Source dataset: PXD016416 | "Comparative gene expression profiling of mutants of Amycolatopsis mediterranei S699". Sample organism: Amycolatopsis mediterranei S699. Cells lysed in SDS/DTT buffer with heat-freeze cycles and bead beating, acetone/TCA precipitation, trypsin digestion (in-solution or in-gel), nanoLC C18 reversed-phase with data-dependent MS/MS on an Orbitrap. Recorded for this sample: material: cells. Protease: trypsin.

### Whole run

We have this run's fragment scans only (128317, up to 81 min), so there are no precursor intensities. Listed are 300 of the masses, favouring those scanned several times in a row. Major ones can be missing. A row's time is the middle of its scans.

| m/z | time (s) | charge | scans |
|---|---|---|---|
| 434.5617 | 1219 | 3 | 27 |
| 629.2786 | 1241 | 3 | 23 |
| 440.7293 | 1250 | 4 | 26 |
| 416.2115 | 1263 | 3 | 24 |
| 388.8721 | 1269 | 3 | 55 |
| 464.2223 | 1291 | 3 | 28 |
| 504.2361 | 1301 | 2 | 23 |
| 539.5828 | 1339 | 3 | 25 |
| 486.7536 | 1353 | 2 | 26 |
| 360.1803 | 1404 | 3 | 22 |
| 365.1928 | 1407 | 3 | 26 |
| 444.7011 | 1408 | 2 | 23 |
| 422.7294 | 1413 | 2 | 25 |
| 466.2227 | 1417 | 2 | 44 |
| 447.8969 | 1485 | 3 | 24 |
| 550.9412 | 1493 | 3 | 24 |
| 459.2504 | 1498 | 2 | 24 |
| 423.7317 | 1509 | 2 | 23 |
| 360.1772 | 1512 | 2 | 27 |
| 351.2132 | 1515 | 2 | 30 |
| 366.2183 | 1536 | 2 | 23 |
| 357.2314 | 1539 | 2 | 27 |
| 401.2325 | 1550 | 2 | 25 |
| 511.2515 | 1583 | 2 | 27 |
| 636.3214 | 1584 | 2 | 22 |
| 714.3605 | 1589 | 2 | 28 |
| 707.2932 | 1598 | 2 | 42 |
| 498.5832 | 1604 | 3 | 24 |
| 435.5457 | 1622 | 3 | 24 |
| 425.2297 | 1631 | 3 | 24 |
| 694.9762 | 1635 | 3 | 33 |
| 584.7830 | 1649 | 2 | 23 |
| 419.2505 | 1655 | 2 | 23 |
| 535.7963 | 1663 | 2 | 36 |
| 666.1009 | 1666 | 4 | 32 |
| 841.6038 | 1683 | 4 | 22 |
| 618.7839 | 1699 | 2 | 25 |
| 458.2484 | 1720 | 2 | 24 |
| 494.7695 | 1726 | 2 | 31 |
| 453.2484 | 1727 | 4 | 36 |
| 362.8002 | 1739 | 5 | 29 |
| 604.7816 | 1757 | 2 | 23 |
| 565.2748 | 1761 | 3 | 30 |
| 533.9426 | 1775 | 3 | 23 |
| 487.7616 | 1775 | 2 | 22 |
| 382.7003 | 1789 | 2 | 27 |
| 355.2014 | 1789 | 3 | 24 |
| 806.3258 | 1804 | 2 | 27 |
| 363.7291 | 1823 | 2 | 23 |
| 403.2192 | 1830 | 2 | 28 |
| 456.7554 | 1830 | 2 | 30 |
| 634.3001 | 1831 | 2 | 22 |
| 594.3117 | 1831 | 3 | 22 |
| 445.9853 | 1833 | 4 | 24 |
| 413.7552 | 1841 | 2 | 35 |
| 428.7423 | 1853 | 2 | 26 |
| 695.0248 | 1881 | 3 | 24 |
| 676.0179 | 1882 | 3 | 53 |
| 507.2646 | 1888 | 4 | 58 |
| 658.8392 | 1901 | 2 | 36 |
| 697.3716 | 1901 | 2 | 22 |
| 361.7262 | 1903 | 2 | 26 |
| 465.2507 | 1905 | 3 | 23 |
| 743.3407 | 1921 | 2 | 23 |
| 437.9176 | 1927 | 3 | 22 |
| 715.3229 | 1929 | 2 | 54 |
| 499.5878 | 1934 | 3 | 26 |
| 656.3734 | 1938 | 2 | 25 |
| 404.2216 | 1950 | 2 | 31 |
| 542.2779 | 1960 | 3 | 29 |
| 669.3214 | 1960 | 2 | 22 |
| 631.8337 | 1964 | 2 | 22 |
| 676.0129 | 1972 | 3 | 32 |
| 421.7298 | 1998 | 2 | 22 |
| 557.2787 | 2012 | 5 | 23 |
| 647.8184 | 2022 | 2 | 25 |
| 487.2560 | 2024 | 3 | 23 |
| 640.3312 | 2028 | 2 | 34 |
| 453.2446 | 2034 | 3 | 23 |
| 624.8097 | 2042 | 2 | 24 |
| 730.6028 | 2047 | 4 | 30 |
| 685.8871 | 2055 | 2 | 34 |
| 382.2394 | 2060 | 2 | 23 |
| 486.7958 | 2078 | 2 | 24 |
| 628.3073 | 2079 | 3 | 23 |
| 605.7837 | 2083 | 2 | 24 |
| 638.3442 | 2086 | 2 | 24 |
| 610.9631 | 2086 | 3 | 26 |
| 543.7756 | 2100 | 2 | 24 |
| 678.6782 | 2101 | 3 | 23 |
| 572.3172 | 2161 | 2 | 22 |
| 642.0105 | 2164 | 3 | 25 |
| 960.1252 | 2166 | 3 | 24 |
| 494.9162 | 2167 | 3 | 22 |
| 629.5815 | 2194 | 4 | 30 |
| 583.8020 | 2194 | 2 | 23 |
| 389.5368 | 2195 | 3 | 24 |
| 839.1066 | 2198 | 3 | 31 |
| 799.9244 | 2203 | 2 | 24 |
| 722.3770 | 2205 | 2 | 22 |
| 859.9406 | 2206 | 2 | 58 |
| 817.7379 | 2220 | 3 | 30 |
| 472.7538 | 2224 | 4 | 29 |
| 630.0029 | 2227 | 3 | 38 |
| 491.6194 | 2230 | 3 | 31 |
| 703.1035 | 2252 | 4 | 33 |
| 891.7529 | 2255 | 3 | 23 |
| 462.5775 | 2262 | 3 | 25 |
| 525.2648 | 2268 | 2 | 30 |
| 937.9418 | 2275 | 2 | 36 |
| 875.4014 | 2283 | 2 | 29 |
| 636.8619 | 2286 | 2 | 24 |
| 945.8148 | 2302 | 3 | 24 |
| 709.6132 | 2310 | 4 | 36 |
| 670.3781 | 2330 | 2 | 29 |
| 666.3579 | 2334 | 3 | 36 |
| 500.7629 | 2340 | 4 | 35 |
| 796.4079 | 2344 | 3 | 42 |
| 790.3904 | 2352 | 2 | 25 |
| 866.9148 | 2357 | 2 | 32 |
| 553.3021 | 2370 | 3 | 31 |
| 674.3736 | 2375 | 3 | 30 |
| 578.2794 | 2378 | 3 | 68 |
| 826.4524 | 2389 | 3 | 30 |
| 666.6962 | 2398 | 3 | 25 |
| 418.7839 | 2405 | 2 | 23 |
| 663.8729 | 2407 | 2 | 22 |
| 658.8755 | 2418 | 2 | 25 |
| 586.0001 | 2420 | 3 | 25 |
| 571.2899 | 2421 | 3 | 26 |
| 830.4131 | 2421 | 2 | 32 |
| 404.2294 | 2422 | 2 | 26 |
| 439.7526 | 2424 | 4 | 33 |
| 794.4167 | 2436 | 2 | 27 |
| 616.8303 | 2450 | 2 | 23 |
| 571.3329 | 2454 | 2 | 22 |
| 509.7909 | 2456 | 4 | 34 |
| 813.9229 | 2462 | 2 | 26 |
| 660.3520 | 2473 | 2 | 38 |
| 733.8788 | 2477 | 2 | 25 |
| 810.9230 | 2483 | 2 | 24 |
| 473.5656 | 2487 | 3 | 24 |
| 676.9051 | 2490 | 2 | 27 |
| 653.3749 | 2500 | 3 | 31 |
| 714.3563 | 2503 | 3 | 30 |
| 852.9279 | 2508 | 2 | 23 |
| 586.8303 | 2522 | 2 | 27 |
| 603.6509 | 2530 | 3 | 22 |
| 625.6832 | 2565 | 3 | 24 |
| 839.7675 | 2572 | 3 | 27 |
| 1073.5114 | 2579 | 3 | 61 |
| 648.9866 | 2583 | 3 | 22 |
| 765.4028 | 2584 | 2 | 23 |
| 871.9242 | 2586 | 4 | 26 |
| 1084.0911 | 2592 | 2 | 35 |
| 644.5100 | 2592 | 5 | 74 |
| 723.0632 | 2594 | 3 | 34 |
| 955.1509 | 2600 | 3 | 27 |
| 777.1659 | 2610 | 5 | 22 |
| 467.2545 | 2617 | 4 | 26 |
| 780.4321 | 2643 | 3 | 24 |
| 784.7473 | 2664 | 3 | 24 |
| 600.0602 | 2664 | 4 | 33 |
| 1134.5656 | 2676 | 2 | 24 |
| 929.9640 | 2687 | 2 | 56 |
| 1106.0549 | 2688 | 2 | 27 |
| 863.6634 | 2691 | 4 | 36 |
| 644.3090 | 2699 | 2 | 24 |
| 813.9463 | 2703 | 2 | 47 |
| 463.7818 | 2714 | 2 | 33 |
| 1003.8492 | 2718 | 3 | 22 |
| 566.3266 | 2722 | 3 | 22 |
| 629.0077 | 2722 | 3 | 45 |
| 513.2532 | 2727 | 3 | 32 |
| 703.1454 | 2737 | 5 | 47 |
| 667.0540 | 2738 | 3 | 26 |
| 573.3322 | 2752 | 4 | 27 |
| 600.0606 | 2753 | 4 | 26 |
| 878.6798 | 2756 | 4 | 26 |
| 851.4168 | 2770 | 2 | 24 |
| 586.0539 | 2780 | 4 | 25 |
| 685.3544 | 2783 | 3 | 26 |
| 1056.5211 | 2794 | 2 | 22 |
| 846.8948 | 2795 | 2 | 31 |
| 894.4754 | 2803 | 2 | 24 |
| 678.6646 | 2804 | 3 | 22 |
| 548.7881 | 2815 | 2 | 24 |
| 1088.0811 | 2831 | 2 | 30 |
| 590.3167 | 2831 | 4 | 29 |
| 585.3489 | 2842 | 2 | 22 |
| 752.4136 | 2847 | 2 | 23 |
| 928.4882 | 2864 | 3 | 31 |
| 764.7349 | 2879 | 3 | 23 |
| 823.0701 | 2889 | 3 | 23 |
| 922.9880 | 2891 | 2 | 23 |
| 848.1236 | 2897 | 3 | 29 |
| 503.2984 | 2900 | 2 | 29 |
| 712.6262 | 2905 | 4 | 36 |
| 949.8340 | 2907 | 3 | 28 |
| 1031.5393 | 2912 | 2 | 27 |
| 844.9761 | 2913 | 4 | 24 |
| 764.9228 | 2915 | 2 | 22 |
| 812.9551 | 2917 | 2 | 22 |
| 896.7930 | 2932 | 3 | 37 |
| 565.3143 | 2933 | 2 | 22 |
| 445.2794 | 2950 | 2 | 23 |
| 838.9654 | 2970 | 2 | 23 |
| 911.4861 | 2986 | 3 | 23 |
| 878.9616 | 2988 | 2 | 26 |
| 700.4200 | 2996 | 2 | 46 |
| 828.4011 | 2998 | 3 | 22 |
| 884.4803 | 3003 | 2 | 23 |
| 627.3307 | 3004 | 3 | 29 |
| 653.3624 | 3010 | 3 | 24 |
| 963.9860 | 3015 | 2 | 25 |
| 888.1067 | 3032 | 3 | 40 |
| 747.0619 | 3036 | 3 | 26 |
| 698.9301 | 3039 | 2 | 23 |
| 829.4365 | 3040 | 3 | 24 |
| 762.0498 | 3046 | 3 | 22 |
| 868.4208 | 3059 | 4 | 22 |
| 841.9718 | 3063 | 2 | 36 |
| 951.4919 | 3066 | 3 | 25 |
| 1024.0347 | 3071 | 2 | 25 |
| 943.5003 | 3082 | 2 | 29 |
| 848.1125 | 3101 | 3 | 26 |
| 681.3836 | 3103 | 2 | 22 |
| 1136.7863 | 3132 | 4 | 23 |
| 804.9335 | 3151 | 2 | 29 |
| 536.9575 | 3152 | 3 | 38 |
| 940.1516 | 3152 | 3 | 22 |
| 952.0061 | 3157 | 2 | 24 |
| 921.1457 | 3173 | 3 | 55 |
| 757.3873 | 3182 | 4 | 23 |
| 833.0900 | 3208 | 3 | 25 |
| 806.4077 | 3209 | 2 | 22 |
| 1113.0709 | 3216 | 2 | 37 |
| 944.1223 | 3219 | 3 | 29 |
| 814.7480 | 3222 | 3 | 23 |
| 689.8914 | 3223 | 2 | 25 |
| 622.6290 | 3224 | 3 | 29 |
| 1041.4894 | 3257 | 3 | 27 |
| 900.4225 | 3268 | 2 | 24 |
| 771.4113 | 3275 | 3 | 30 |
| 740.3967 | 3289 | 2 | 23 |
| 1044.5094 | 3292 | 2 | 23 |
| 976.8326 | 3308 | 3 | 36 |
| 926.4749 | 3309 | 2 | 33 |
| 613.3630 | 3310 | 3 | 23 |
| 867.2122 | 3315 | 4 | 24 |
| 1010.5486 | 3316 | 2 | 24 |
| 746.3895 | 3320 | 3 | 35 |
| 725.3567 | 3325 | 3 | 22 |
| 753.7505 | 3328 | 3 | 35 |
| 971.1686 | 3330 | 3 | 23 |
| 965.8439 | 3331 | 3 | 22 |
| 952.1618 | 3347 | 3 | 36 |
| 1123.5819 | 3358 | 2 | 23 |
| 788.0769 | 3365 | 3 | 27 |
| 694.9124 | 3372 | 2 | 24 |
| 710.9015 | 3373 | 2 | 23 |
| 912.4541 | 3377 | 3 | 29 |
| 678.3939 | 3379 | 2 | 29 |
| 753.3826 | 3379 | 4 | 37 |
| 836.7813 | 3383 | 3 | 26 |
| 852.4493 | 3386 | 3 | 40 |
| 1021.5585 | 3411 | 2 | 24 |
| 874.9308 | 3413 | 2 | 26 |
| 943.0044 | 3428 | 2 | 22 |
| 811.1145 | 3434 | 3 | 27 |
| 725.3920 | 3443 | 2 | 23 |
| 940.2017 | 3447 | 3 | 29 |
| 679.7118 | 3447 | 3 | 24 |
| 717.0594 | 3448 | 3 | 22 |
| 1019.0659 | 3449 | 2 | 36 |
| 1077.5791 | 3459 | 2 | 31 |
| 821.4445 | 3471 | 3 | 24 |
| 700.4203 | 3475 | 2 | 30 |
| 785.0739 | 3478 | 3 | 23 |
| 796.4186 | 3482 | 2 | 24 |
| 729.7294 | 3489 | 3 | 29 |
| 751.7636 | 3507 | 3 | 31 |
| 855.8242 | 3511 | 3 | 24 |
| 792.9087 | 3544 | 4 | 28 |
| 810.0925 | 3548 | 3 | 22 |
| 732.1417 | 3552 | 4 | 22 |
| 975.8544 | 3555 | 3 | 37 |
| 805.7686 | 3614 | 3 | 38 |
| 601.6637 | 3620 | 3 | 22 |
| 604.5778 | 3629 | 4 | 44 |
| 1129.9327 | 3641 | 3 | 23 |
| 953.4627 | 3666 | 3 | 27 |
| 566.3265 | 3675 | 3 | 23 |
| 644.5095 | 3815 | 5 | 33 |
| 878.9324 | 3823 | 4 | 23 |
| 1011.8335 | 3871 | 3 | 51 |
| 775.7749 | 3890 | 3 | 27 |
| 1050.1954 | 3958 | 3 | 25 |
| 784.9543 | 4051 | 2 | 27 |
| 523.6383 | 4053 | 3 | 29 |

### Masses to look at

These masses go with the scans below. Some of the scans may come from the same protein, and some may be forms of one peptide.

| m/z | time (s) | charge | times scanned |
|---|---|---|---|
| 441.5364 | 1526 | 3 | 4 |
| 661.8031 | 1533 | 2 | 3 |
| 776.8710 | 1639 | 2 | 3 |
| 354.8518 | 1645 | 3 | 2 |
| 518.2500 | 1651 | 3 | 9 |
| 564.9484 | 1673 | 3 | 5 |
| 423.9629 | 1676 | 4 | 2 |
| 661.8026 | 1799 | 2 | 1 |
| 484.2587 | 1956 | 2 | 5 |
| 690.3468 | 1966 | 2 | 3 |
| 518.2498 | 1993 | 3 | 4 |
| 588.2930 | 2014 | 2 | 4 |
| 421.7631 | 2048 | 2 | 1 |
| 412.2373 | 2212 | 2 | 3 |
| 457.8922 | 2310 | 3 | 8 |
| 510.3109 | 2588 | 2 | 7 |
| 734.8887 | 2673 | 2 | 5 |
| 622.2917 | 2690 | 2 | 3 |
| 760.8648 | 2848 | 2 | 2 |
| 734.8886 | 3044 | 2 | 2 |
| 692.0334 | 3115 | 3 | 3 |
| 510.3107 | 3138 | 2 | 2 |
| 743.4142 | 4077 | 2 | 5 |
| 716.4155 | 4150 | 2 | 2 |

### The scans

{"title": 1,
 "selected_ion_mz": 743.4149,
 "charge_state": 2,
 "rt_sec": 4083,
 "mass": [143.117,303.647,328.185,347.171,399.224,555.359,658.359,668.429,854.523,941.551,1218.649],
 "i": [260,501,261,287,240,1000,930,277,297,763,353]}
Ions assigned: 555.359 [y(5)]; 854.523 [y(7) +WL]; 941.551 [y(8) +S]; 1218.649 [y(11) +GGY]; 658.359 [y(12)(2+) +P]; 143.117 [a(2)]
Top candidate: VAPGGYSWLPLGLR (probable)
Protein: Proline--tRNA ligase (proS, A0A9R0U7E2)

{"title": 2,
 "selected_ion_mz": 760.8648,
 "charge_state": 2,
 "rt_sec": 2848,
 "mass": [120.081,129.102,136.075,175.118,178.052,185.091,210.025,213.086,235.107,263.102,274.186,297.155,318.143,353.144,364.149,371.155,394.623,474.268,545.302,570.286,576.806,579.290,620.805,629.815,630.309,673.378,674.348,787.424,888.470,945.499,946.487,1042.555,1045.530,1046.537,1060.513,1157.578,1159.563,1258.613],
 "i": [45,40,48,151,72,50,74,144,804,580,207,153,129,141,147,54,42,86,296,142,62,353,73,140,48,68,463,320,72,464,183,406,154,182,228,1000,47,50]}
Ions assigned: 175.118 [y(1) +R]; 274.186 [y(2) +V]; 474.268 [y(4) +AE]; 545.302 [y(5) +A]; 674.348 [y(6) +E]; 787.424 [y(7) +I]; 888.470 [y(8) +T]; 945.499 [y(9) +G]; 1060.513 [y(10) +D]; 1157.578 [y(11) +P]; 579.290 [y(11)(2+)]; 1258.613 [y(12) +T]; 629.815 [y(12)(2+)]; 263.102 [b(2) +DF]; 364.149 [b(3) +T]; 570.286 [y(11)-18(2+)]; 620.805 [y(12)-18(2+)]; 235.107 [a(2)]; 185.091 [internal PD-28]; 213.086 [internal PD]; 371.155 [internal TPDG]; 120.081 [immonium F]
Top candidate: DFTPDGTIEAAEVR (secure)
Protein: Proline--tRNA ligase (proS, A0A9R0U7E2)

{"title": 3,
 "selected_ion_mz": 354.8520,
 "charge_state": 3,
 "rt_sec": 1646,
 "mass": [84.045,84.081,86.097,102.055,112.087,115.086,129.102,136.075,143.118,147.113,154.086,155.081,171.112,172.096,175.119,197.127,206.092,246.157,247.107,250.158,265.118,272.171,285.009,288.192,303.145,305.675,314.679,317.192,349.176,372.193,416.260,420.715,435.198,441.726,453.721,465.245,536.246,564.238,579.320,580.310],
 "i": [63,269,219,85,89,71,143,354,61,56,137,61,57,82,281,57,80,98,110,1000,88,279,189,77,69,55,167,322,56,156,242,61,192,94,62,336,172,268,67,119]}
Ions assigned: 175.119 [y(1) +R]; 272.171 [y(2) +P]; 250.158 [y(4)(2+) +AR]; 314.679 [y(5)(2+) +E]; 372.193 [y(6)(2+) +D]; 435.198 [b(3) +YRD]; 564.238 [b(4) +E]; 305.675 [y(5)-18(2+)]; 441.726 [y(7)-17(2+)]; 303.145 [b(2)-17]; 536.246 [a(4)]; 349.176 [prec-17(3+)]; 84.045 [immonium E-18]; 102.055 [immonium E]; 112.087 [immonium R-17]; 136.075 [immonium Y]
Top candidate: YRDEARPR (secure)
Protein: Proline--tRNA ligase (proS, A0A9R0U7E2)

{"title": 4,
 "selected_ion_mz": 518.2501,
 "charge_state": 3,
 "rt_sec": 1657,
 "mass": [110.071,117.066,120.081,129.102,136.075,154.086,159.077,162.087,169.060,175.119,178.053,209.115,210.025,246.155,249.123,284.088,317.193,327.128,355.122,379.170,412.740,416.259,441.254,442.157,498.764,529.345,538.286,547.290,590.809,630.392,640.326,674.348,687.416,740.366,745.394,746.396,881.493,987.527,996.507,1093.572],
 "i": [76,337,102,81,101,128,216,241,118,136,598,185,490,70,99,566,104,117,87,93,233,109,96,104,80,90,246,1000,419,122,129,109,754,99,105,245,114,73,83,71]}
Ions assigned: 175.119 [y(1) +R]; 246.155 [y(2) +A]; 317.193 [y(3) +A]; 416.259 [y(4) +V]; 529.345 [y(5) +L]; 630.392 [y(6) +T]; 687.416 [y(7) +G]; 412.740 [y(8)(2+) +H]; 881.493 [y(9) +G]; 441.254 [y(9)(2+)]; 498.764 [y(10)(2+) +D]; 1093.572 [y(11) +P]; 547.290 [y(11)(2+)]; 590.809 [y(12)(2+) +S]; 538.286 [y(11)-18(2+)]; 169.060 [b(2)-18]; 284.088 [b(3)-18]; 355.122 [b(4)-18]; 442.157 [b(5)-18]; 159.077 [a(2)]; 110.071 [immonium H]
Top candidate: EGDASPDGHGTLVAAR (secure)
Protein: Proline--tRNA ligase (proS, A0A9R0U7E2)

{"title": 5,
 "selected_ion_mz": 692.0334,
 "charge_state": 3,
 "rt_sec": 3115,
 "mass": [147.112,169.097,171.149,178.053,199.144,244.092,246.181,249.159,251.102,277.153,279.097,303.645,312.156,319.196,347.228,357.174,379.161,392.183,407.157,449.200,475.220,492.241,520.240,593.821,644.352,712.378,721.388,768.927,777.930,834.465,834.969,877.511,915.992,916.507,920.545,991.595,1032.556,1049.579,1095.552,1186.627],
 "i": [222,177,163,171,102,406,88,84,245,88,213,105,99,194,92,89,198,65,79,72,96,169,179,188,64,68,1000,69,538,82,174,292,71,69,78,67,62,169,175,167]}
Ions assigned: 147.112 [y(1) +K]; 246.181 [y(2) +V]; 347.228 [y(3) +T]; 920.545 [y(8)]; 1049.579 [y(9) +E]; 1186.627 [y(10) +H]; 593.821 [y(10)(2+)]; 644.352 [y(11)(2+) +T]; 721.388 [y(13)(2+) +GP]; 777.930 [y(14)(2+) +L]; 834.465 [y(15)(2+) +L]; 915.992 [y(16)(2+) +Y]; 244.092 [b(3) +GAD]; 407.157 [b(4) +Y]; 520.240 [b(5) +L]; 1032.556 [y(9)-17]; 712.378 [y(13)-18(2+)]; 768.927 [y(14)-18(2+)]; 379.161 [a(4)]; 492.241 [a(5)]; 249.159 [internal YL-28]; 251.102 [internal DY-28]; 277.153 [internal YL]; 279.097 [internal DY]; 392.183 [internal DYL]
Top candidate: GADYLLGPTHEELFALTVK (secure)
Protein: Proline--tRNA ligase (proS, A0A9R0U7E2)

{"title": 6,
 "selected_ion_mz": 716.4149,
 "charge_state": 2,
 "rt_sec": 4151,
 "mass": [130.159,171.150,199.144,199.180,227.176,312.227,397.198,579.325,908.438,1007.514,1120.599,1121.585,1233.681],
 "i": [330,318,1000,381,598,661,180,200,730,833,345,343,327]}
Ions assigned: 579.325 [y(5)]; 908.438 [y(8) +DDV]; 1007.514 [y(9) +V]; 1120.599 [y(10) +L]; 1233.681 [y(11) +I]; 199.144 [b(2) +VV]; 312.227 [b(3) +I]; 171.150 [a(2)]; 199.180 [internal IL-28]; 227.176 [internal IL]
Top candidate: VVILVDDVLFSGR (probable)
Protein: Bifunctional protein PyrR (pyrR, A0A9R0U820)

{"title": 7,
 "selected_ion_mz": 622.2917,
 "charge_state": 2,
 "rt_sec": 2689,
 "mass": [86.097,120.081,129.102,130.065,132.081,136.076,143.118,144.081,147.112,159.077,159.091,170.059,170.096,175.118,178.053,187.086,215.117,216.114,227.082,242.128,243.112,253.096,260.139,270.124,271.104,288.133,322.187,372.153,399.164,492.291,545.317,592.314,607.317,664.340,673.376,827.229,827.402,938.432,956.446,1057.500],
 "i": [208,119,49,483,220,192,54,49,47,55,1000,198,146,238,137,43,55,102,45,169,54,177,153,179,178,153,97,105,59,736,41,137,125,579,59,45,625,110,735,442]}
Ions assigned: 175.118 [y(1) +R]; 322.187 [y(2) +F]; 492.291 [y(4) +GL]; 607.317 [y(5) +D]; 664.340 [y(6) +G]; 827.402 [y(7) +Y]; 956.446 [y(8) +E]; 1057.500 [y(9) +T]; 288.133 [b(2) +WT]; 938.432 [y(8)-18]; 270.124 [b(2)-18]; 399.164 [b(3)-18]; 260.139 [a(2)]; 86.097 [immonium L/I]; 120.081 [immonium F]; 136.076 [immonium Y]; 159.091 [immonium W]
Top candidate: WTEYGDGLFR (secure)
Protein: Proline--tRNA ligase (proS, A0A9R0U7E2)

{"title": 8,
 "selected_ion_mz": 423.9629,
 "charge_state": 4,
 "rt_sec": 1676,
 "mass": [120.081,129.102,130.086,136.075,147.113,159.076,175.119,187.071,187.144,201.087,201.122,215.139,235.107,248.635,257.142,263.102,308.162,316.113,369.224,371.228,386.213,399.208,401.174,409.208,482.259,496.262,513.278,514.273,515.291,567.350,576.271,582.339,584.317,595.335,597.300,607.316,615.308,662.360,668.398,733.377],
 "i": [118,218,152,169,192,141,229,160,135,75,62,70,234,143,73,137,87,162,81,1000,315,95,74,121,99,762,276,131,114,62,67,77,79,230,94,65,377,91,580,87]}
Ions assigned: 175.119 [y(1) +R]; 399.208 [y(3) +SH]; 496.262 [y(4) +P]; 248.635 [y(4)(2+)]; 595.335 [y(5) +V]; 215.139 [b(2) +TL]; 615.308 [b(5) +RED]; 308.162 [b(5)(2+)]; 597.300 [b(5)-18]; 187.144 [a(2)]; 316.113 [internal DAE]; 401.174 [internal RED]
Top candidate: TLREDPADAEVPSHR (probable)
Protein: Proline--tRNA ligase (proS, A0A9R0U7E2)

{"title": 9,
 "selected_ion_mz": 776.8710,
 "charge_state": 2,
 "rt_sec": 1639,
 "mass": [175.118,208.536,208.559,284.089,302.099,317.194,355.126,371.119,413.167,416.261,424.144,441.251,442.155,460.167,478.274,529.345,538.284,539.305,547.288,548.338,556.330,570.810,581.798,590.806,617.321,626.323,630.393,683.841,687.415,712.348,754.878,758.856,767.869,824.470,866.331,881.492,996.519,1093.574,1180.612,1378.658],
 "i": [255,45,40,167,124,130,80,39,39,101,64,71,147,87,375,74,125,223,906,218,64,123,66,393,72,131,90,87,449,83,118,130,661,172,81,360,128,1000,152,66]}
The same neutral mass as scan 4, in a different charge state and at about the same time. Recurring here: scan 4's y(5), y(6), y(7), y(9), y(9)(2+), y(11), y(11)(2+) and y(12)(2+).
Ions assigned: 175.118 [y(1) +R]; 317.194 [y(3) +AA]; 416.261 [y(4) +V]; 529.345 [y(5) +L]; 630.393 [y(6) +T]; 687.415 [y(7) +G]; 824.470 [y(8) +H]; 881.492 [y(9) +G]; 441.251 [y(9)(2+)]; 996.519 [y(10) +D]; 1093.574 [y(11) +P]; 547.288 [y(11)(2+)]; 1180.612 [y(12) +S]; 590.806 [y(12)(2+)]; 626.323 [y(13)(2+) +A]; 683.841 [y(14)(2+) +D]; 712.348 [y(15)(2+) +G]; 302.099 [b(3) +EGD]; 460.167 [b(5) +AS]; 866.331 [b(9)]; 538.284 [y(11)-18(2+)]; 581.798 [y(12)-18(2+)]; 617.321 [y(13)-18(2+)]; 284.089 [b(3)-18]; 355.126 [b(4)-18]; 442.155 [b(5)-18]; 767.869 [prec-18(2+)]
Top candidate: EGDASPDGHGTLVAAR (secure)
Protein: Proline--tRNA ligase (proS, A0A9R0U7E2)

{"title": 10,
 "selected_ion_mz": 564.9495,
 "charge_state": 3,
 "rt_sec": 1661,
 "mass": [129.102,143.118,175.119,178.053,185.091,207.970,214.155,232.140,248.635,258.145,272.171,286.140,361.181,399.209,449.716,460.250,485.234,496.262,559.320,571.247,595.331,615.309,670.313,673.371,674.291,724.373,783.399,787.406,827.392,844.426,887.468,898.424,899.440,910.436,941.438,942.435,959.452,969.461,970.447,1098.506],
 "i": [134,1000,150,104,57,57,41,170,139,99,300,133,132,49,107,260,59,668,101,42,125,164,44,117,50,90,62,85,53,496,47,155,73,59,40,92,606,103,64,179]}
The same neutral mass as scan 8, at another charge and at about the same time. Shared peaks include scan 8's b(5), y(1), y(3), y(4), y(4)(2+) and y(5).
Ions assigned: 175.119 [y(1) +R]; 399.209 [y(3) +SH]; 496.262 [y(4) +P]; 248.635 [y(4)(2+)]; 595.331 [y(5) +V]; 724.373 [y(6) +E]; 910.436 [y(8) +DA]; 615.309 [b(5)]; 783.399 [b(7) +PA]; 898.424 [b(8) +D]; 449.716 [b(8)(2+)]; 969.461 [b(9) +A]; 485.234 [b(9)(2+)]; 1098.506 [b(10) +E]
Top candidate: TLREDPADAEVPSHR (secure)
Protein: Proline--tRNA ligase (proS, A0A9R0U7E2)

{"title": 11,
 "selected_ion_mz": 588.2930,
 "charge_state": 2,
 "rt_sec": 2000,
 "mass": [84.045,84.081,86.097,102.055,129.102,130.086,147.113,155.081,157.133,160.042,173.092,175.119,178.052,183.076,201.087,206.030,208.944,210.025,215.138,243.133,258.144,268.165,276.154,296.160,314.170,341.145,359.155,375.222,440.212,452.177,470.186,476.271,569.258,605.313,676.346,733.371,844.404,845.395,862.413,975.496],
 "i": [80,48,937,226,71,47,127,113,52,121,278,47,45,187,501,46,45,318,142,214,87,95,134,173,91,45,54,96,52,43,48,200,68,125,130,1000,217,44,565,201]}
Ions assigned: no assignments
Top candidate: no peptide assigned

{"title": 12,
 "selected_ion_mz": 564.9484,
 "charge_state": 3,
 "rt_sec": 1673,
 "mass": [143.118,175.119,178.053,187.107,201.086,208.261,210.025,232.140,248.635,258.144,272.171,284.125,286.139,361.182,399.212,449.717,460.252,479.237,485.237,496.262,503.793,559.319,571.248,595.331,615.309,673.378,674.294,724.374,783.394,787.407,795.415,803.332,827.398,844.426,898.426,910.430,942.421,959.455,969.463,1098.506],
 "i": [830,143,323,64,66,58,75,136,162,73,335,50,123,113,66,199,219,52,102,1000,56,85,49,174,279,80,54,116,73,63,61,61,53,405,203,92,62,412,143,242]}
Same neutral mass as scan 8, in a different charge state and at about the same time. The peaks in common include scan 8's b(5), y(1), y(3), y(4), y(4)(2+) and y(5).
Ions assigned: 175.119 [y(1) +R]; 399.212 [y(3) +SH]; 496.262 [y(4) +P]; 248.635 [y(4)(2+)]; 595.331 [y(5) +V]; 724.374 [y(6) +E]; 795.415 [y(7) +A]; 910.430 [y(8) +D]; 615.309 [b(5)]; 783.394 [b(7) +PA]; 898.426 [b(8) +D]; 449.717 [b(8)(2+)]; 969.463 [b(9) +A]; 485.237 [b(9)(2+)]; 1098.506 [b(10) +E]; 479.237 [y(4)-17]; 201.086 [internal AE]; 284.125 [internal DPA]
Top candidate: TLREDPADAEVPSHR (secure)
Protein: Proline--tRNA ligase (proS, A0A9R0U7E2)

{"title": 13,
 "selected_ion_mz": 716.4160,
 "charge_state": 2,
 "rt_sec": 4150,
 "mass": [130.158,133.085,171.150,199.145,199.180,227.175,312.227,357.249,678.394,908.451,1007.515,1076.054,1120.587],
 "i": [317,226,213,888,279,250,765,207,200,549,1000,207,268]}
Same precursor as scan 6 and at about the same time. Shared peaks include that scan's b(2), b(3), y(8), y(9) and y(10).
Ions assigned: 678.394 [y(6)]; 908.451 [y(8) +DD]; 1007.515 [y(9) +V]; 1120.587 [y(10) +L]; 199.145 [b(2) +VV]; 312.227 [b(3) +I]; 171.150 [a(2)]; 199.180 [internal IL-28]; 227.175 [internal IL]
Top candidate: VVILVDDVLFSGR (probable)
Protein: Bifunctional protein PyrR (pyrR, A0A9R0U820)

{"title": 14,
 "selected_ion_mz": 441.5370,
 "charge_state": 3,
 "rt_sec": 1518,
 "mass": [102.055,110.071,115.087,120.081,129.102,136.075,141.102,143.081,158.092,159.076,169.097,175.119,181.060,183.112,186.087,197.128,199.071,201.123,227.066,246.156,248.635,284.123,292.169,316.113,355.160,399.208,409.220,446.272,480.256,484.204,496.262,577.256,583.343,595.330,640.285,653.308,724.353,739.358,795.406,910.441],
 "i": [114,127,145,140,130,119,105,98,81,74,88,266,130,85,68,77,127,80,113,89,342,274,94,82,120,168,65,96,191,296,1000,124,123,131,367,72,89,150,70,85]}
Relative to scan 8, this peptide measures about 370.23 Da lighter. Shared peaks include scan 8's y(1), y(3), y(4), y(4)(2+) and y(5).
Ions assigned: 175.119 [y(1) +R]; 399.208 [y(3) +SH]; 496.262 [y(4) +P]; 248.635 [y(4)(2+)]; 595.330 [y(5) +V]; 795.406 [y(7) +AE]; 910.441 [y(8) +D]; 158.092 [y(1)-17]; 227.066 [b(2)-18]; 102.055 [a(1)]; 141.102 [internal PA-28]; 169.097 [internal PA]; 197.128 [internal VP]; 284.123 [internal DPA]; 316.113 [internal DAE]; 355.160 [internal PADA]; 484.204 [internal PADAE]; 110.071 [immonium H]
Top candidate: EDPADAEVPSHR (secure)
Protein: Proline--tRNA ligase (proS, A0A9R0U7E2)

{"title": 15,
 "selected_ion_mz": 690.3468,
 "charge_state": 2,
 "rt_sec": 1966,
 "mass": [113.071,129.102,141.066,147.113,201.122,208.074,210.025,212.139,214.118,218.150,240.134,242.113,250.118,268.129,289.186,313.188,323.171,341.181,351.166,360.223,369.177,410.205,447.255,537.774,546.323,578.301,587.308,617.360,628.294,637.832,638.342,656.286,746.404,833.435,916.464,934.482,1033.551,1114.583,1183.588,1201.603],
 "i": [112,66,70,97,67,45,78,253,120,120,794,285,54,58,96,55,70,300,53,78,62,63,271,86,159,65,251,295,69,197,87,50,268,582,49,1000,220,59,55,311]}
Ions assigned: no assignments
Top candidate: none found

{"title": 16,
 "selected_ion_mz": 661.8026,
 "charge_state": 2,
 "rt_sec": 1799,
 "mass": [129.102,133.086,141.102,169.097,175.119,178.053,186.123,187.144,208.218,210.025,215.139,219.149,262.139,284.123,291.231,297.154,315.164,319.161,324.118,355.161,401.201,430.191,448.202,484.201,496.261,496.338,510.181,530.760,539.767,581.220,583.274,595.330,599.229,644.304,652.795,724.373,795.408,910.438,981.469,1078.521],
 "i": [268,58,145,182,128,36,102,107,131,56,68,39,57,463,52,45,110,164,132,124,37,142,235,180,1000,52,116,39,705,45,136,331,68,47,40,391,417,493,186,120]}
The same neutral mass as scan 14, at another charge, but 5 min later. Shared peaks include that scan's y(1), y(4), y(5), y(7) and y(8).
Ions assigned: 175.119 [y(1) +R]; 496.261 [y(4) +PSH]; 595.330 [y(5) +V]; 724.373 [y(6) +E]; 795.408 [y(7) +A]; 910.438 [y(8) +D]; 981.469 [y(9) +A]; 1078.521 [y(10) +P]; 539.767 [y(10)(2+)]; 599.229 [b(6)]; 530.760 [y(10)-18(2+)]; 324.118 [b(3)-18]; 510.181 [b(5)-18]; 581.220 [b(6)-18]; 652.795 [prec-18(2+)]; 141.102 [internal PA-28]; 169.097 [internal PA]; 284.123 [internal DPA]; 355.161 [internal PADA]; 484.201 [internal PADAE]; 583.274 [internal PADAEV]
Top candidate: EDPADAEVPSHR (secure)
Protein: Proline--tRNA ligase (proS, A0A9R0U7E2)

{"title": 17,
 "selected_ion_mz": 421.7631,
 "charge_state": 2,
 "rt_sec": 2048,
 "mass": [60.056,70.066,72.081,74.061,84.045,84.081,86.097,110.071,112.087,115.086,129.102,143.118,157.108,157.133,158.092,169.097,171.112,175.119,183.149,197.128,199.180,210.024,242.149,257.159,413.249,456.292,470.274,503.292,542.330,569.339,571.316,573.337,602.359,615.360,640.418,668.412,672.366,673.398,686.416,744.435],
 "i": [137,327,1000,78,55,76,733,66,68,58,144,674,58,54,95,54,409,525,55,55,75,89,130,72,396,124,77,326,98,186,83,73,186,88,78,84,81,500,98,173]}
Ions assigned: 175.119 [y(1) +R]; 573.337 [y(5)]; 686.416 [y(6) +I]; 470.274 [b(4)]; 569.339 [b(5) +V]; 668.412 [b(6) +V]; 157.108 [y(1)-18]; 158.092 [y(1)-17]; 257.159 [y(2)-17]; 640.418 [a(6)]; 413.249 [prec-17(2+)]; 72.081 [immonium V]; 84.045 [immonium E-18]; 86.097 [immonium L/I]; 112.087 [immonium R-17]
Top candidate: RIEAVVR (probable)
Protein: Proline--tRNA ligase (proS, A0A9R0U7E2)
Probably mixed in: VAAVSQLR, 2+, precursor 422.25. Ions: 171.112 [b(2)]; 242.149 [b(3)]; 503.292 [y(4)]; 602.359 [y(5)]; 673.398 [y(6)]; 744.435 [y(7)]

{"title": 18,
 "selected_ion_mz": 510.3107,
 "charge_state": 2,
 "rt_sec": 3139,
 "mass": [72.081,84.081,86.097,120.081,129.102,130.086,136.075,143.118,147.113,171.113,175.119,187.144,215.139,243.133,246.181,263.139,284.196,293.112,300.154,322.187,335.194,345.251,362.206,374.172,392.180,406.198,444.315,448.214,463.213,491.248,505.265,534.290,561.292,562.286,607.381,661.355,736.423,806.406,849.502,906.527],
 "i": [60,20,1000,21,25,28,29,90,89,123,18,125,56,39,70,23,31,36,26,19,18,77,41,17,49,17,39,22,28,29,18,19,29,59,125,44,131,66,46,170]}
Ions assigned: 147.113 [y(1) +K]; 246.181 [y(2) +V]; 345.251 [y(3) +V]; 444.315 [y(4) +V]; 607.381 [y(5) +Y]; 736.423 [y(6) +E]; 849.502 [y(7) +L]; 906.527 [y(8) +G]; 171.113 [b(2) +LG]; 284.196 [b(3) +L]; 129.102 [y(1)-18]; 130.086 [y(1)-17]; 143.118 [a(2)]; 215.139 [internal LE-28]; 243.133 [internal LE]; 263.139 [internal YV]; 293.112 [internal EY]; 300.154 [internal GLE]; 362.206 [internal YVV]; 374.172 [internal EYV-18]; 392.180 [internal EYV]; 406.198 [internal LEY]; 491.248 [internal EYVV]; 505.265 [internal LEYV]; 72.081 [immonium V]; 84.081 [immonium K-17]; 86.097 [immonium L/I]; 136.075 [immonium Y]
Top candidate: LGLEYVVVK (secure)
Protein: Proline--tRNA ligase (proS, A0A9R0U7E2)

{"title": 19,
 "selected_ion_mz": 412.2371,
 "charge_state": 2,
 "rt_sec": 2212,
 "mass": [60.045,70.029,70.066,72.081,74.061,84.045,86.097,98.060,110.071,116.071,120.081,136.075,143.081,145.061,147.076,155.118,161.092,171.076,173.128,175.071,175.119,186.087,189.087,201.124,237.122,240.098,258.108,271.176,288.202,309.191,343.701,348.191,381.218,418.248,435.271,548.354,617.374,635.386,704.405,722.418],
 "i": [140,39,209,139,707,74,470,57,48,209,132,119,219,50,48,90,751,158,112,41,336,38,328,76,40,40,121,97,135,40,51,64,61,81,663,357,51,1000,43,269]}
Ions assigned: 175.119 [y(1) +R]; 288.202 [y(2) +L]; 435.271 [y(3) +F]; 548.354 [y(4) +L]; 635.386 [y(5) +S]; 722.418 [y(6) +S]; 189.087 [b(2) +TS]; 271.176 [y(2)-17]; 418.248 [y(3)-17]; 617.374 [y(5)-18]; 309.191 [y(5)-18(2+)]; 704.405 [y(6)-18]; 171.076 [b(2)-18]; 258.108 [b(3)-18]; 74.061 [a(1)]; 161.092 [a(2)]; 147.076 [internal SS-28]; 173.128 [internal SL-28]; 175.071 [internal SS]; 201.124 [internal SL]; 348.191 [internal SLF]; 60.045 [immonium S]; 86.097 [immonium L/I]; 120.081 [immonium F]
Top candidate: TSSLFLR (secure)
Protein: Proline--tRNA ligase (proS, A0A9R0U7E2)

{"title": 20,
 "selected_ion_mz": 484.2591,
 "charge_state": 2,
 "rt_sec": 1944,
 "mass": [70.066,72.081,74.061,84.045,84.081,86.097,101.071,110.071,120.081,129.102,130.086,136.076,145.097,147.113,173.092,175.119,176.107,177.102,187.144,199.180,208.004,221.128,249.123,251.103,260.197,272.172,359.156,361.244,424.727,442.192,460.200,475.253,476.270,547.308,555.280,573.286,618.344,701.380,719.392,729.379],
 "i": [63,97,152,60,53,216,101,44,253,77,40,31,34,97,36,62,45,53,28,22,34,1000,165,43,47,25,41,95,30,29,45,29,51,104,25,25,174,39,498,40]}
Ions assigned: 147.113 [y(1) +K]; 260.197 [y(2) +L]; 361.244 [y(3) +T]; 476.270 [y(4) +D]; 547.308 [y(5) +A]; 618.344 [y(6) +A]; 719.392 [y(7) +T]; 249.123 [b(2) +TF]; 129.102 [y(1)-18]; 130.086 [y(1)-17]; 701.380 [y(7)-18]; 424.727 [y(8)-18(2+)]; 74.061 [a(1)]; 221.128 [a(2)]; 475.253 [prec-18(2+)]; 145.097 [internal TA-28]; 173.092 [internal TA]; 359.156 [internal TAAD]; 84.081 [immonium K-17]; 86.097 [immonium L/I]; 120.081 [immonium F]
Top candidate: TFTAADTLK (secure)
Protein: Proline--tRNA ligase (proS, A0A9R0U7E2)

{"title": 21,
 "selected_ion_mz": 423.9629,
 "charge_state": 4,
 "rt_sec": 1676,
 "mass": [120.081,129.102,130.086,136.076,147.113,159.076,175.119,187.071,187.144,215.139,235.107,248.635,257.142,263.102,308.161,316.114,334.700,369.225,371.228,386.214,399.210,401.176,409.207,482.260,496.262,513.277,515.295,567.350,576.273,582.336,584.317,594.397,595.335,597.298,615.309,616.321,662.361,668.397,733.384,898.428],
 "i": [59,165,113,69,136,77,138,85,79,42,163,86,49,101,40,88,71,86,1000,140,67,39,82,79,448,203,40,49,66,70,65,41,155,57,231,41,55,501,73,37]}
The same precursor as scan 8 and at about the same time. Shared peaks include scan 8's b(2), b(5), b(5)(2+), y(1), y(3), y(4), y(4)(2+) and y(5).
Ions assigned: 175.119 [y(1) +R]; 399.210 [y(3) +SH]; 496.262 [y(4) +P]; 248.635 [y(4)(2+)]; 595.335 [y(5) +V]; 215.139 [b(2) +TL]; 615.309 [b(5) +RED]; 308.161 [b(5)(2+)]; 898.428 [b(8) +PAD]; 597.298 [b(5)-18]; 187.144 [a(2)]; 316.114 [internal DAE]; 401.176 [internal RED]
Top candidate: TLREDPADAEVPSHR (secure)
Protein: Proline--tRNA ligase (proS, A0A9R0U7E2)

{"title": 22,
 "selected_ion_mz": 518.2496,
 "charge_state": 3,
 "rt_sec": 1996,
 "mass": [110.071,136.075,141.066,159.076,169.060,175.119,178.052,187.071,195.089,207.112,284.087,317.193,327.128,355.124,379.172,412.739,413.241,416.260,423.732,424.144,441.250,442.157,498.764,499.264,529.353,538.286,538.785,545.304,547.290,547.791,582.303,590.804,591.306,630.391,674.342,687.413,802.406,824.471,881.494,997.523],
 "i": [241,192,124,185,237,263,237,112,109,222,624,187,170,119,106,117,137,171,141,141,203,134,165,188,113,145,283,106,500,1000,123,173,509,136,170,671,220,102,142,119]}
The same neutral mass as scan 9, in a different charge state, but 6 min later. Recurring here: scan 9's y(4), y(6), y(7), y(8), y(9), y(9)(2+), y(11)(2+) and y(12)(2+).
Ions assigned: 175.119 [y(1) +R]; 317.193 [y(3) +AA]; 416.260 [y(4) +V]; 630.391 [y(6) +TL]; 687.413 [y(7) +G]; 824.471 [y(8) +H]; 412.739 [y(8)(2+)]; 881.494 [y(9) +G]; 441.250 [y(9)(2+)]; 498.764 [y(10)(2+) +D]; 547.290 [y(11)(2+) +P]; 590.804 [y(12)(2+) +S]; 187.071 [b(2) +EG]; 538.286 [y(11)-18(2+)]; 169.060 [b(2)-18]; 284.087 [b(3)-18]; 355.124 [b(4)-18]; 442.157 [b(5)-18]; 159.076 [a(2)]; 195.089 [internal GH]; 110.071 [immonium H]; 499.264 [y(10)(2+)+i]
Top candidate: EGDASPDGHGTLVAAR (secure)
Protein: Proline--tRNA ligase (proS, A0A9R0U7E2)

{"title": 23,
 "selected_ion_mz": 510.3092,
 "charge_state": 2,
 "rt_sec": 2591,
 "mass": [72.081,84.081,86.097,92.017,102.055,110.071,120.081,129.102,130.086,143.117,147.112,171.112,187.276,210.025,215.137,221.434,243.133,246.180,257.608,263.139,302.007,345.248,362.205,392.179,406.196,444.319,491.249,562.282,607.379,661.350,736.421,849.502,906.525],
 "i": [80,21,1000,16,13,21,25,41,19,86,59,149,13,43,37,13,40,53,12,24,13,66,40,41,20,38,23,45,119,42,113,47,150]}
Same precursor as scan 18, but 9 min earlier. Recurring here: scan 18's y(1), y(2), y(3), y(4), y(5), y(6), y(7) and y(8).
Ions assigned: 147.112 [y(1) +K]; 246.180 [y(2) +V]; 345.248 [y(3) +V]; 444.319 [y(4) +V]; 607.379 [y(5) +Y]; 736.421 [y(6) +E]; 849.502 [y(7) +L]; 906.525 [y(8) +G]; 171.112 [b(2) +LG]; 129.102 [y(1)-18]; 130.086 [y(1)-17]; 143.117 [a(2)]; 215.137 [internal LE-28]; 243.133 [internal LE]; 263.139 [internal YV]; 362.205 [internal YVV]; 392.179 [internal EYV]; 406.196 [internal LEY]; 491.249 [internal EYVV]; 72.081 [immonium V]; 84.081 [immonium K-17]; 86.097 [immonium L/I]; 102.055 [immonium E]
Top candidate: LGLEYVVVK (secure)
Protein: Proline--tRNA ligase (proS, A0A9R0U7E2)

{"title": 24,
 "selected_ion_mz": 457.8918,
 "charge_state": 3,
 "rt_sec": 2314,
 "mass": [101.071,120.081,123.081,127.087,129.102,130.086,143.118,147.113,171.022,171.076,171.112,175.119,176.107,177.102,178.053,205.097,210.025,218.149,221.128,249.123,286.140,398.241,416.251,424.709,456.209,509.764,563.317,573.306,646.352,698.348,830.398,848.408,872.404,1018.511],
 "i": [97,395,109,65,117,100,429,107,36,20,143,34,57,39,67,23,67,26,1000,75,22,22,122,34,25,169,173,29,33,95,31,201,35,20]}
Ions assigned: no assignments
Top candidate: no peptide assigned

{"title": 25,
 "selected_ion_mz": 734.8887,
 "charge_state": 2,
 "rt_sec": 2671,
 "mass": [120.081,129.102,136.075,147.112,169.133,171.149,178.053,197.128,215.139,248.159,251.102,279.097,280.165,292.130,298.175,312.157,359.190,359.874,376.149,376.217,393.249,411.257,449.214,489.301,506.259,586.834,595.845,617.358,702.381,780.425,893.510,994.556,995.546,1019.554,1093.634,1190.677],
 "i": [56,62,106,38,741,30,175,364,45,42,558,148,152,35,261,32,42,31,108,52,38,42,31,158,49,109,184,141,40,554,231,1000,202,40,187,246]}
Ions assigned: 147.112 [y(1) +K]; 248.159 [y(2) +T]; 376.217 [y(3) +Q]; 489.301 [y(4) +I]; 617.358 [y(5) +Q]; 780.425 [y(6) +Y]; 893.510 [y(7) +L]; 994.556 [y(8) +T]; 1093.634 [y(9) +V]; 1190.677 [y(10) +P]; 595.845 [y(10)(2+)]; 279.097 [b(2) +DY]; 376.149 [b(3) +P]; 129.102 [y(1)-18]; 359.190 [y(3)-17]; 586.834 [y(10)-18(2+)]; 251.102 [a(2)]; 169.133 [internal PV-28]; 197.128 [internal PV]; 215.139 [internal TL]; 280.165 [internal PVT-18]; 292.130 [internal YQ]; 298.175 [internal PVT]; 411.257 [internal PVTL]; 506.259 [internal TLYQ]; 702.381 [internal PVTLYQ]; 136.075 [immonium Y]
Top candidate: DYPVTLYQIQTK (secure)
Protein: Proline--tRNA ligase (proS, A0A9R0U7E2)

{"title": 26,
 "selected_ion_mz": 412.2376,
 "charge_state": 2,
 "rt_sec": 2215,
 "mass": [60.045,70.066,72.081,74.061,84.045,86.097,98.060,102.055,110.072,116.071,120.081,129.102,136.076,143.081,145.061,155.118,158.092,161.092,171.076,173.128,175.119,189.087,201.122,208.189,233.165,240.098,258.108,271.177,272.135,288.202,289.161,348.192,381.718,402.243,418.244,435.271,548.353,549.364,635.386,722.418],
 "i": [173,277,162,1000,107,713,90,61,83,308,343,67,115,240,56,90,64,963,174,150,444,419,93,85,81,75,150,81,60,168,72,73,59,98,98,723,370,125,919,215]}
The same precursor as scan 19 and at about the same time. The peaks in common include that scan's b(2), y(1), y(2), y(3), y(4), y(5) and y(6).
Ions assigned: 175.119 [y(1) +R]; 288.202 [y(2) +L]; 435.271 [y(3) +F]; 548.353 [y(4) +L]; 635.386 [y(5) +S]; 722.418 [y(6) +S]; 189.087 [b(2) +TS]; 158.092 [y(1)-17]; 271.177 [y(2)-17]; 418.244 [y(3)-17]; 171.076 [b(2)-18]; 258.108 [b(3)-18]; 74.061 [a(1)]; 161.092 [a(2)]; 173.128 [internal SL-28]; 201.122 [internal SL]; 348.192 [internal SLF]; 60.045 [immonium S]; 86.097 [immonium L/I]; 120.081 [immonium F]
Top candidate: TSSLFLR (secure)
Protein: Proline--tRNA ligase (proS, A0A9R0U7E2)

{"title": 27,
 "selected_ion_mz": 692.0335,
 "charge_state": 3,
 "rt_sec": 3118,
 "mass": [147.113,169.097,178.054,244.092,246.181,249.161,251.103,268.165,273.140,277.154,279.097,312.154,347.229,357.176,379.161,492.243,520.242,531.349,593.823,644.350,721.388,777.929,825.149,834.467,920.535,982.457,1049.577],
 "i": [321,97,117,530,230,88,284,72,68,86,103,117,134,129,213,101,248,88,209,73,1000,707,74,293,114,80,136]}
The same precursor as scan 5 and at about the same time. Recurring here: that scan's y(3), y(8), y(9), y(10)(2+), y(11)(2+), y(13)(2+), y(14)(2+) and y(15)(2+).
Ions assigned: 147.113 [y(1) +K]; 246.181 [y(2) +V]; 347.229 [y(3) +T]; 531.349 [y(5) +AL]; 920.535 [y(8) +ELF]; 1049.577 [y(9) +E]; 593.823 [y(10)(2+) +H]; 644.350 [y(11)(2+) +T]; 721.388 [y(13)(2+) +GP]; 777.929 [y(14)(2+) +L]; 834.467 [y(15)(2+) +L]; 244.092 [b(3) +GAD]; 520.242 [b(5) +YL]; 492.243 [a(5)]; 249.161 [internal YL-28]; 251.103 [internal DY-28]; 268.165 [internal LGP]; 277.154 [internal YL]; 279.097 [internal DY]
Top candidate: GADYLLGPTHEELFALTVK (secure)
Protein: Proline--tRNA ligase (proS, A0A9R0U7E2)

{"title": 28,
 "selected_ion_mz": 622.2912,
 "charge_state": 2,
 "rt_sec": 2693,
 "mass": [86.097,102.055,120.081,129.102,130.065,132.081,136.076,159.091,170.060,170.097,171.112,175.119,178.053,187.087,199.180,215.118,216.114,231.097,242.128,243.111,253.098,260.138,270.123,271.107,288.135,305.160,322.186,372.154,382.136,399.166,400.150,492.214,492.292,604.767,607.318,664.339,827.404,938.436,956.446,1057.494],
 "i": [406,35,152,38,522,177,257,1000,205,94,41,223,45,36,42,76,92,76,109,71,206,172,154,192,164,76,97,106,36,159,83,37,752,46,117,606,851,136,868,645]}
Same precursor as scan 7 and at about the same time. The peaks in common include scan 7's y(1), y(2), y(4), y(5), y(6), y(7), y(8) and y(9).
Ions assigned: 175.119 [y(1) +R]; 322.186 [y(2) +F]; 492.292 [y(4) +GL]; 607.318 [y(5) +D]; 664.339 [y(6) +G]; 827.404 [y(7) +Y]; 956.446 [y(8) +E]; 1057.494 [y(9) +T]; 288.135 [b(2) +WT]; 305.160 [y(2)-17]; 938.436 [y(8)-18]; 270.123 [b(2)-18]; 399.166 [b(3)-18]; 260.138 [a(2)]; 171.112 [internal GL]; 231.097 [internal TE]; 86.097 [immonium L/I]; 102.055 [immonium E]; 120.081 [immonium F]; 136.076 [immonium Y]; 159.091 [immonium W]
Top candidate: WTEYGDGLFR (secure)
Protein: Proline--tRNA ligase (proS, A0A9R0U7E2)

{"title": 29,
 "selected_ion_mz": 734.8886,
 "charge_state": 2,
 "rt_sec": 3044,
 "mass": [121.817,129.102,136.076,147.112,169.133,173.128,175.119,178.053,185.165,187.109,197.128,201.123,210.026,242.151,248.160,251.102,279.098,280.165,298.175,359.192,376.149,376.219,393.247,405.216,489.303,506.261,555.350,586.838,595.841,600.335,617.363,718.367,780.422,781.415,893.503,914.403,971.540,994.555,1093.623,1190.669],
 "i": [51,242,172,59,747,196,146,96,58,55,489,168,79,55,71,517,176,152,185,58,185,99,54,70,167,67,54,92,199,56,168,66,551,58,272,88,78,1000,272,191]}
Same precursor as scan 25, but 6 min later. Recurring here: that scan's y(4), y(5), y(6), y(7), y(8), y(9), y(10) and y(10)(2+).
Ions assigned: 147.112 [y(1) +K]; 248.160 [y(2) +T]; 376.219 [y(3) +Q]; 489.303 [y(4) +I]; 617.363 [y(5) +Q]; 780.422 [y(6) +Y]; 893.503 [y(7) +L]; 994.555 [y(8) +T]; 1093.623 [y(9) +V]; 1190.669 [y(10) +P]; 595.841 [y(10)(2+)]; 279.098 [b(2) +DY]; 376.149 [b(3) +P]; 129.102 [y(1)-18]; 359.192 [y(3)-17]; 600.335 [y(5)-17]; 586.838 [y(10)-18(2+)]; 251.102 [a(2)]; 169.133 [internal PV-28]; 173.128 [internal VT-28]; 197.128 [internal PV]; 201.123 [internal VT]; 242.151 [internal QI]; 280.165 [internal PVT-18]; 298.175 [internal PVT]; 506.261 [internal TLYQ]; 136.076 [immonium Y]
Top candidate: DYPVTLYQIQTK (secure)
Protein: Proline--tRNA ligase (proS, A0A9R0U7E2)

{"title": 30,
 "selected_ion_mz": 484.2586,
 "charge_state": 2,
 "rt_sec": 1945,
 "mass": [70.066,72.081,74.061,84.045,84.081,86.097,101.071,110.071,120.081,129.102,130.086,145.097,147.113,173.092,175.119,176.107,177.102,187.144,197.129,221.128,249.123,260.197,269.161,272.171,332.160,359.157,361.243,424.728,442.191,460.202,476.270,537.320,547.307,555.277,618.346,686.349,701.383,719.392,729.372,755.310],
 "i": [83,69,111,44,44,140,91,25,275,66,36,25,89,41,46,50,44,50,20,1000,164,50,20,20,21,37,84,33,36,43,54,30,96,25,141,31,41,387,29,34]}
Same precursor as scan 20 and at about the same time. Recurring here: scan 20's b(2), y(1), y(2), y(3), y(4), y(5), y(6) and y(7).
Ions assigned: 147.113 [y(1) +K]; 260.197 [y(2) +L]; 361.243 [y(3) +T]; 476.270 [y(4) +D]; 547.307 [y(5) +A]; 618.346 [y(6) +A]; 719.392 [y(7) +T]; 249.123 [b(2) +TF]; 129.102 [y(1)-18]; 130.086 [y(1)-17]; 701.383 [y(7)-18]; 424.728 [y(8)-18(2+)]; 332.160 [b(3)-18]; 74.061 [a(1)]; 221.128 [a(2)]; 145.097 [internal TA-28]; 173.092 [internal TA]; 359.157 [internal TAAD]; 84.081 [immonium K-17]; 86.097 [immonium L/I]; 120.081 [immonium F]
Top candidate: TFTAADTLK (secure)
Protein: Proline--tRNA ligase (proS, A0A9R0U7E2)

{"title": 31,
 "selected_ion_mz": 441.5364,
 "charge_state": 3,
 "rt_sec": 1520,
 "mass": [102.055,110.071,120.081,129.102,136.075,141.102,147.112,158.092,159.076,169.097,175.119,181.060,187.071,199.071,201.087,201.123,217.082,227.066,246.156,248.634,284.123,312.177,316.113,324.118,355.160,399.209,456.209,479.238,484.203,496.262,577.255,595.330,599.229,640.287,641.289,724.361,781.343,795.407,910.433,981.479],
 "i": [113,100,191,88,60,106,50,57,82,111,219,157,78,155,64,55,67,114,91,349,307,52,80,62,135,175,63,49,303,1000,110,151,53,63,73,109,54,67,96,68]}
The same precursor as scan 14 and at about the same time. The peaks in common include scan 14's y(1), y(3), y(4), y(4)(2+), y(5), y(7) and y(8).
Ions assigned: 175.119 [y(1) +R]; 312.177 [y(2) +H]; 399.209 [y(3) +S]; 496.262 [y(4) +P]; 248.634 [y(4)(2+)]; 595.330 [y(5) +V]; 795.407 [y(7) +AE]; 910.433 [y(8) +D]; 981.479 [y(9) +A]; 599.229 [b(6)]; 158.092 [y(1)-17]; 479.238 [y(4)-17]; 227.066 [b(2)-18]; 324.118 [b(3)-18]; 102.055 [a(1)]; 217.082 [a(2)]; 141.102 [internal PA-28]; 159.076 [internal AD-28]; 169.097 [internal PA]; 187.071 [internal AD]; 201.087 [internal AE]; 284.123 [internal DPA]; 316.113 [internal DAE]; 355.160 [internal PADA]; 484.203 [internal PADAE]; 110.071 [immonium H]
Top candidate: EDPADAEVPSHR (secure)
Protein: Proline--tRNA ligase (proS, A0A9R0U7E2)

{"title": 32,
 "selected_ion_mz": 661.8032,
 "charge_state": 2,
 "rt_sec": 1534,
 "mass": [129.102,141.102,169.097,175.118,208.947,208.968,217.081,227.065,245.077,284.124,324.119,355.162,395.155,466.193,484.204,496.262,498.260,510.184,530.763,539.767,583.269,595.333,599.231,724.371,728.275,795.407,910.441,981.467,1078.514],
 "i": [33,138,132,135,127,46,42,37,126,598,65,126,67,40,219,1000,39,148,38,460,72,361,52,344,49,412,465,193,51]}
The same precursor as scan 16, but 4 min earlier. Recurring here: that scan's y(4), y(5), y(6), y(7), y(8), y(9), y(10) and y(10)(2+).
Ions assigned: 175.118 [y(1) +R]; 496.262 [y(4) +PSH]; 595.333 [y(5) +V]; 724.371 [y(6) +E]; 795.407 [y(7) +A]; 910.441 [y(8) +D]; 981.467 [y(9) +A]; 1078.514 [y(10) +P]; 539.767 [y(10)(2+)]; 245.077 [b(2) +ED]; 599.231 [b(6)]; 728.275 [b(7) +E]; 530.763 [y(10)-18(2+)]; 227.065 [b(2)-18]; 324.119 [b(3)-18]; 395.155 [b(4)-18]; 510.184 [b(5)-18]; 217.081 [a(2)]; 141.102 [internal PA-28]; 169.097 [internal PA]; 284.124 [internal DPA]; 355.162 [internal PADA]; 484.204 [internal PADAE]; 583.269 [internal PADAEV]
Top candidate: EDPADAEVPSHR (secure)
Protein: Proline--tRNA ligase (proS, A0A9R0U7E2)

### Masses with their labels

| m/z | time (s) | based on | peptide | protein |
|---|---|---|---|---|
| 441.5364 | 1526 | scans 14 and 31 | EDPADAEVPSHR | proS |
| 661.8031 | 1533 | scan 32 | EDPADAEVPSHR | proS |
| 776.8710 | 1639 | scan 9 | EGDASPDGHGTLVAAR | proS |
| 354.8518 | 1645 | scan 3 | YRDEARPR | proS |
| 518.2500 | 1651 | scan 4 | EGDASPDGHGTLVAAR | proS |
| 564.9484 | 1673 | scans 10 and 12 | TLREDPADAEVPSHR | proS |
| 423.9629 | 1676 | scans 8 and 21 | TLREDPADAEVPSHR | proS |
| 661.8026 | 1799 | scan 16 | EDPADAEVPSHR | proS |
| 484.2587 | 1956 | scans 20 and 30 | TFTAADTLK | proS |
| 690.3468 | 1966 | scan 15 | not assigned | - |
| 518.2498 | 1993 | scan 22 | EGDASPDGHGTLVAAR | proS |
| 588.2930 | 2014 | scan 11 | not assigned | - |
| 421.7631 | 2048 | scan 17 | RIEAVVR | proS |
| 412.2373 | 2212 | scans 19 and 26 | TSSLFLR | proS |
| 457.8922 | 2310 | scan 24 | not assigned | - |
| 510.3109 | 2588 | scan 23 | LGLEYVVVK | proS |
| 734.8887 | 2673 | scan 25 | DYPVTLYQIQTK | proS |
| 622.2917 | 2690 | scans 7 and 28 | WTEYGDGLFR | proS |
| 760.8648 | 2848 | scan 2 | DFTPDGTIEAAEVR | proS |
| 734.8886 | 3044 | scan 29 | DYPVTLYQIQTK | proS |
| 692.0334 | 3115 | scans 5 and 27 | GADYLLGPTHEELFALTVK | proS |
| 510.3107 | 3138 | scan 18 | LGLEYVVVK | proS |
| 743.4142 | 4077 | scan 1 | VAPGGYSWLPLGLR | proS |
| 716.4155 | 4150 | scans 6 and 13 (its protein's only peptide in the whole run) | VVILVDDVLFSGR | pyrR (rests on one peptide) |

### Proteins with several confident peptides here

- Scans 1, 2, 3, 4, 5, 7, 8, 9, 10, 12, 14, 16, 17, 18, 19, 20, 21, 22, 23, 25, 26, 27, 28, 29, 30, 31 and 32: 13 peptides of Proline--tRNA ligase (proS, A0A9R0U7E2). These scans cover residues 5-26, 37-50, 54-60, 88-97, 103-121, 129-148, 190-198, 280-288 and 391-420 of its 582 residues.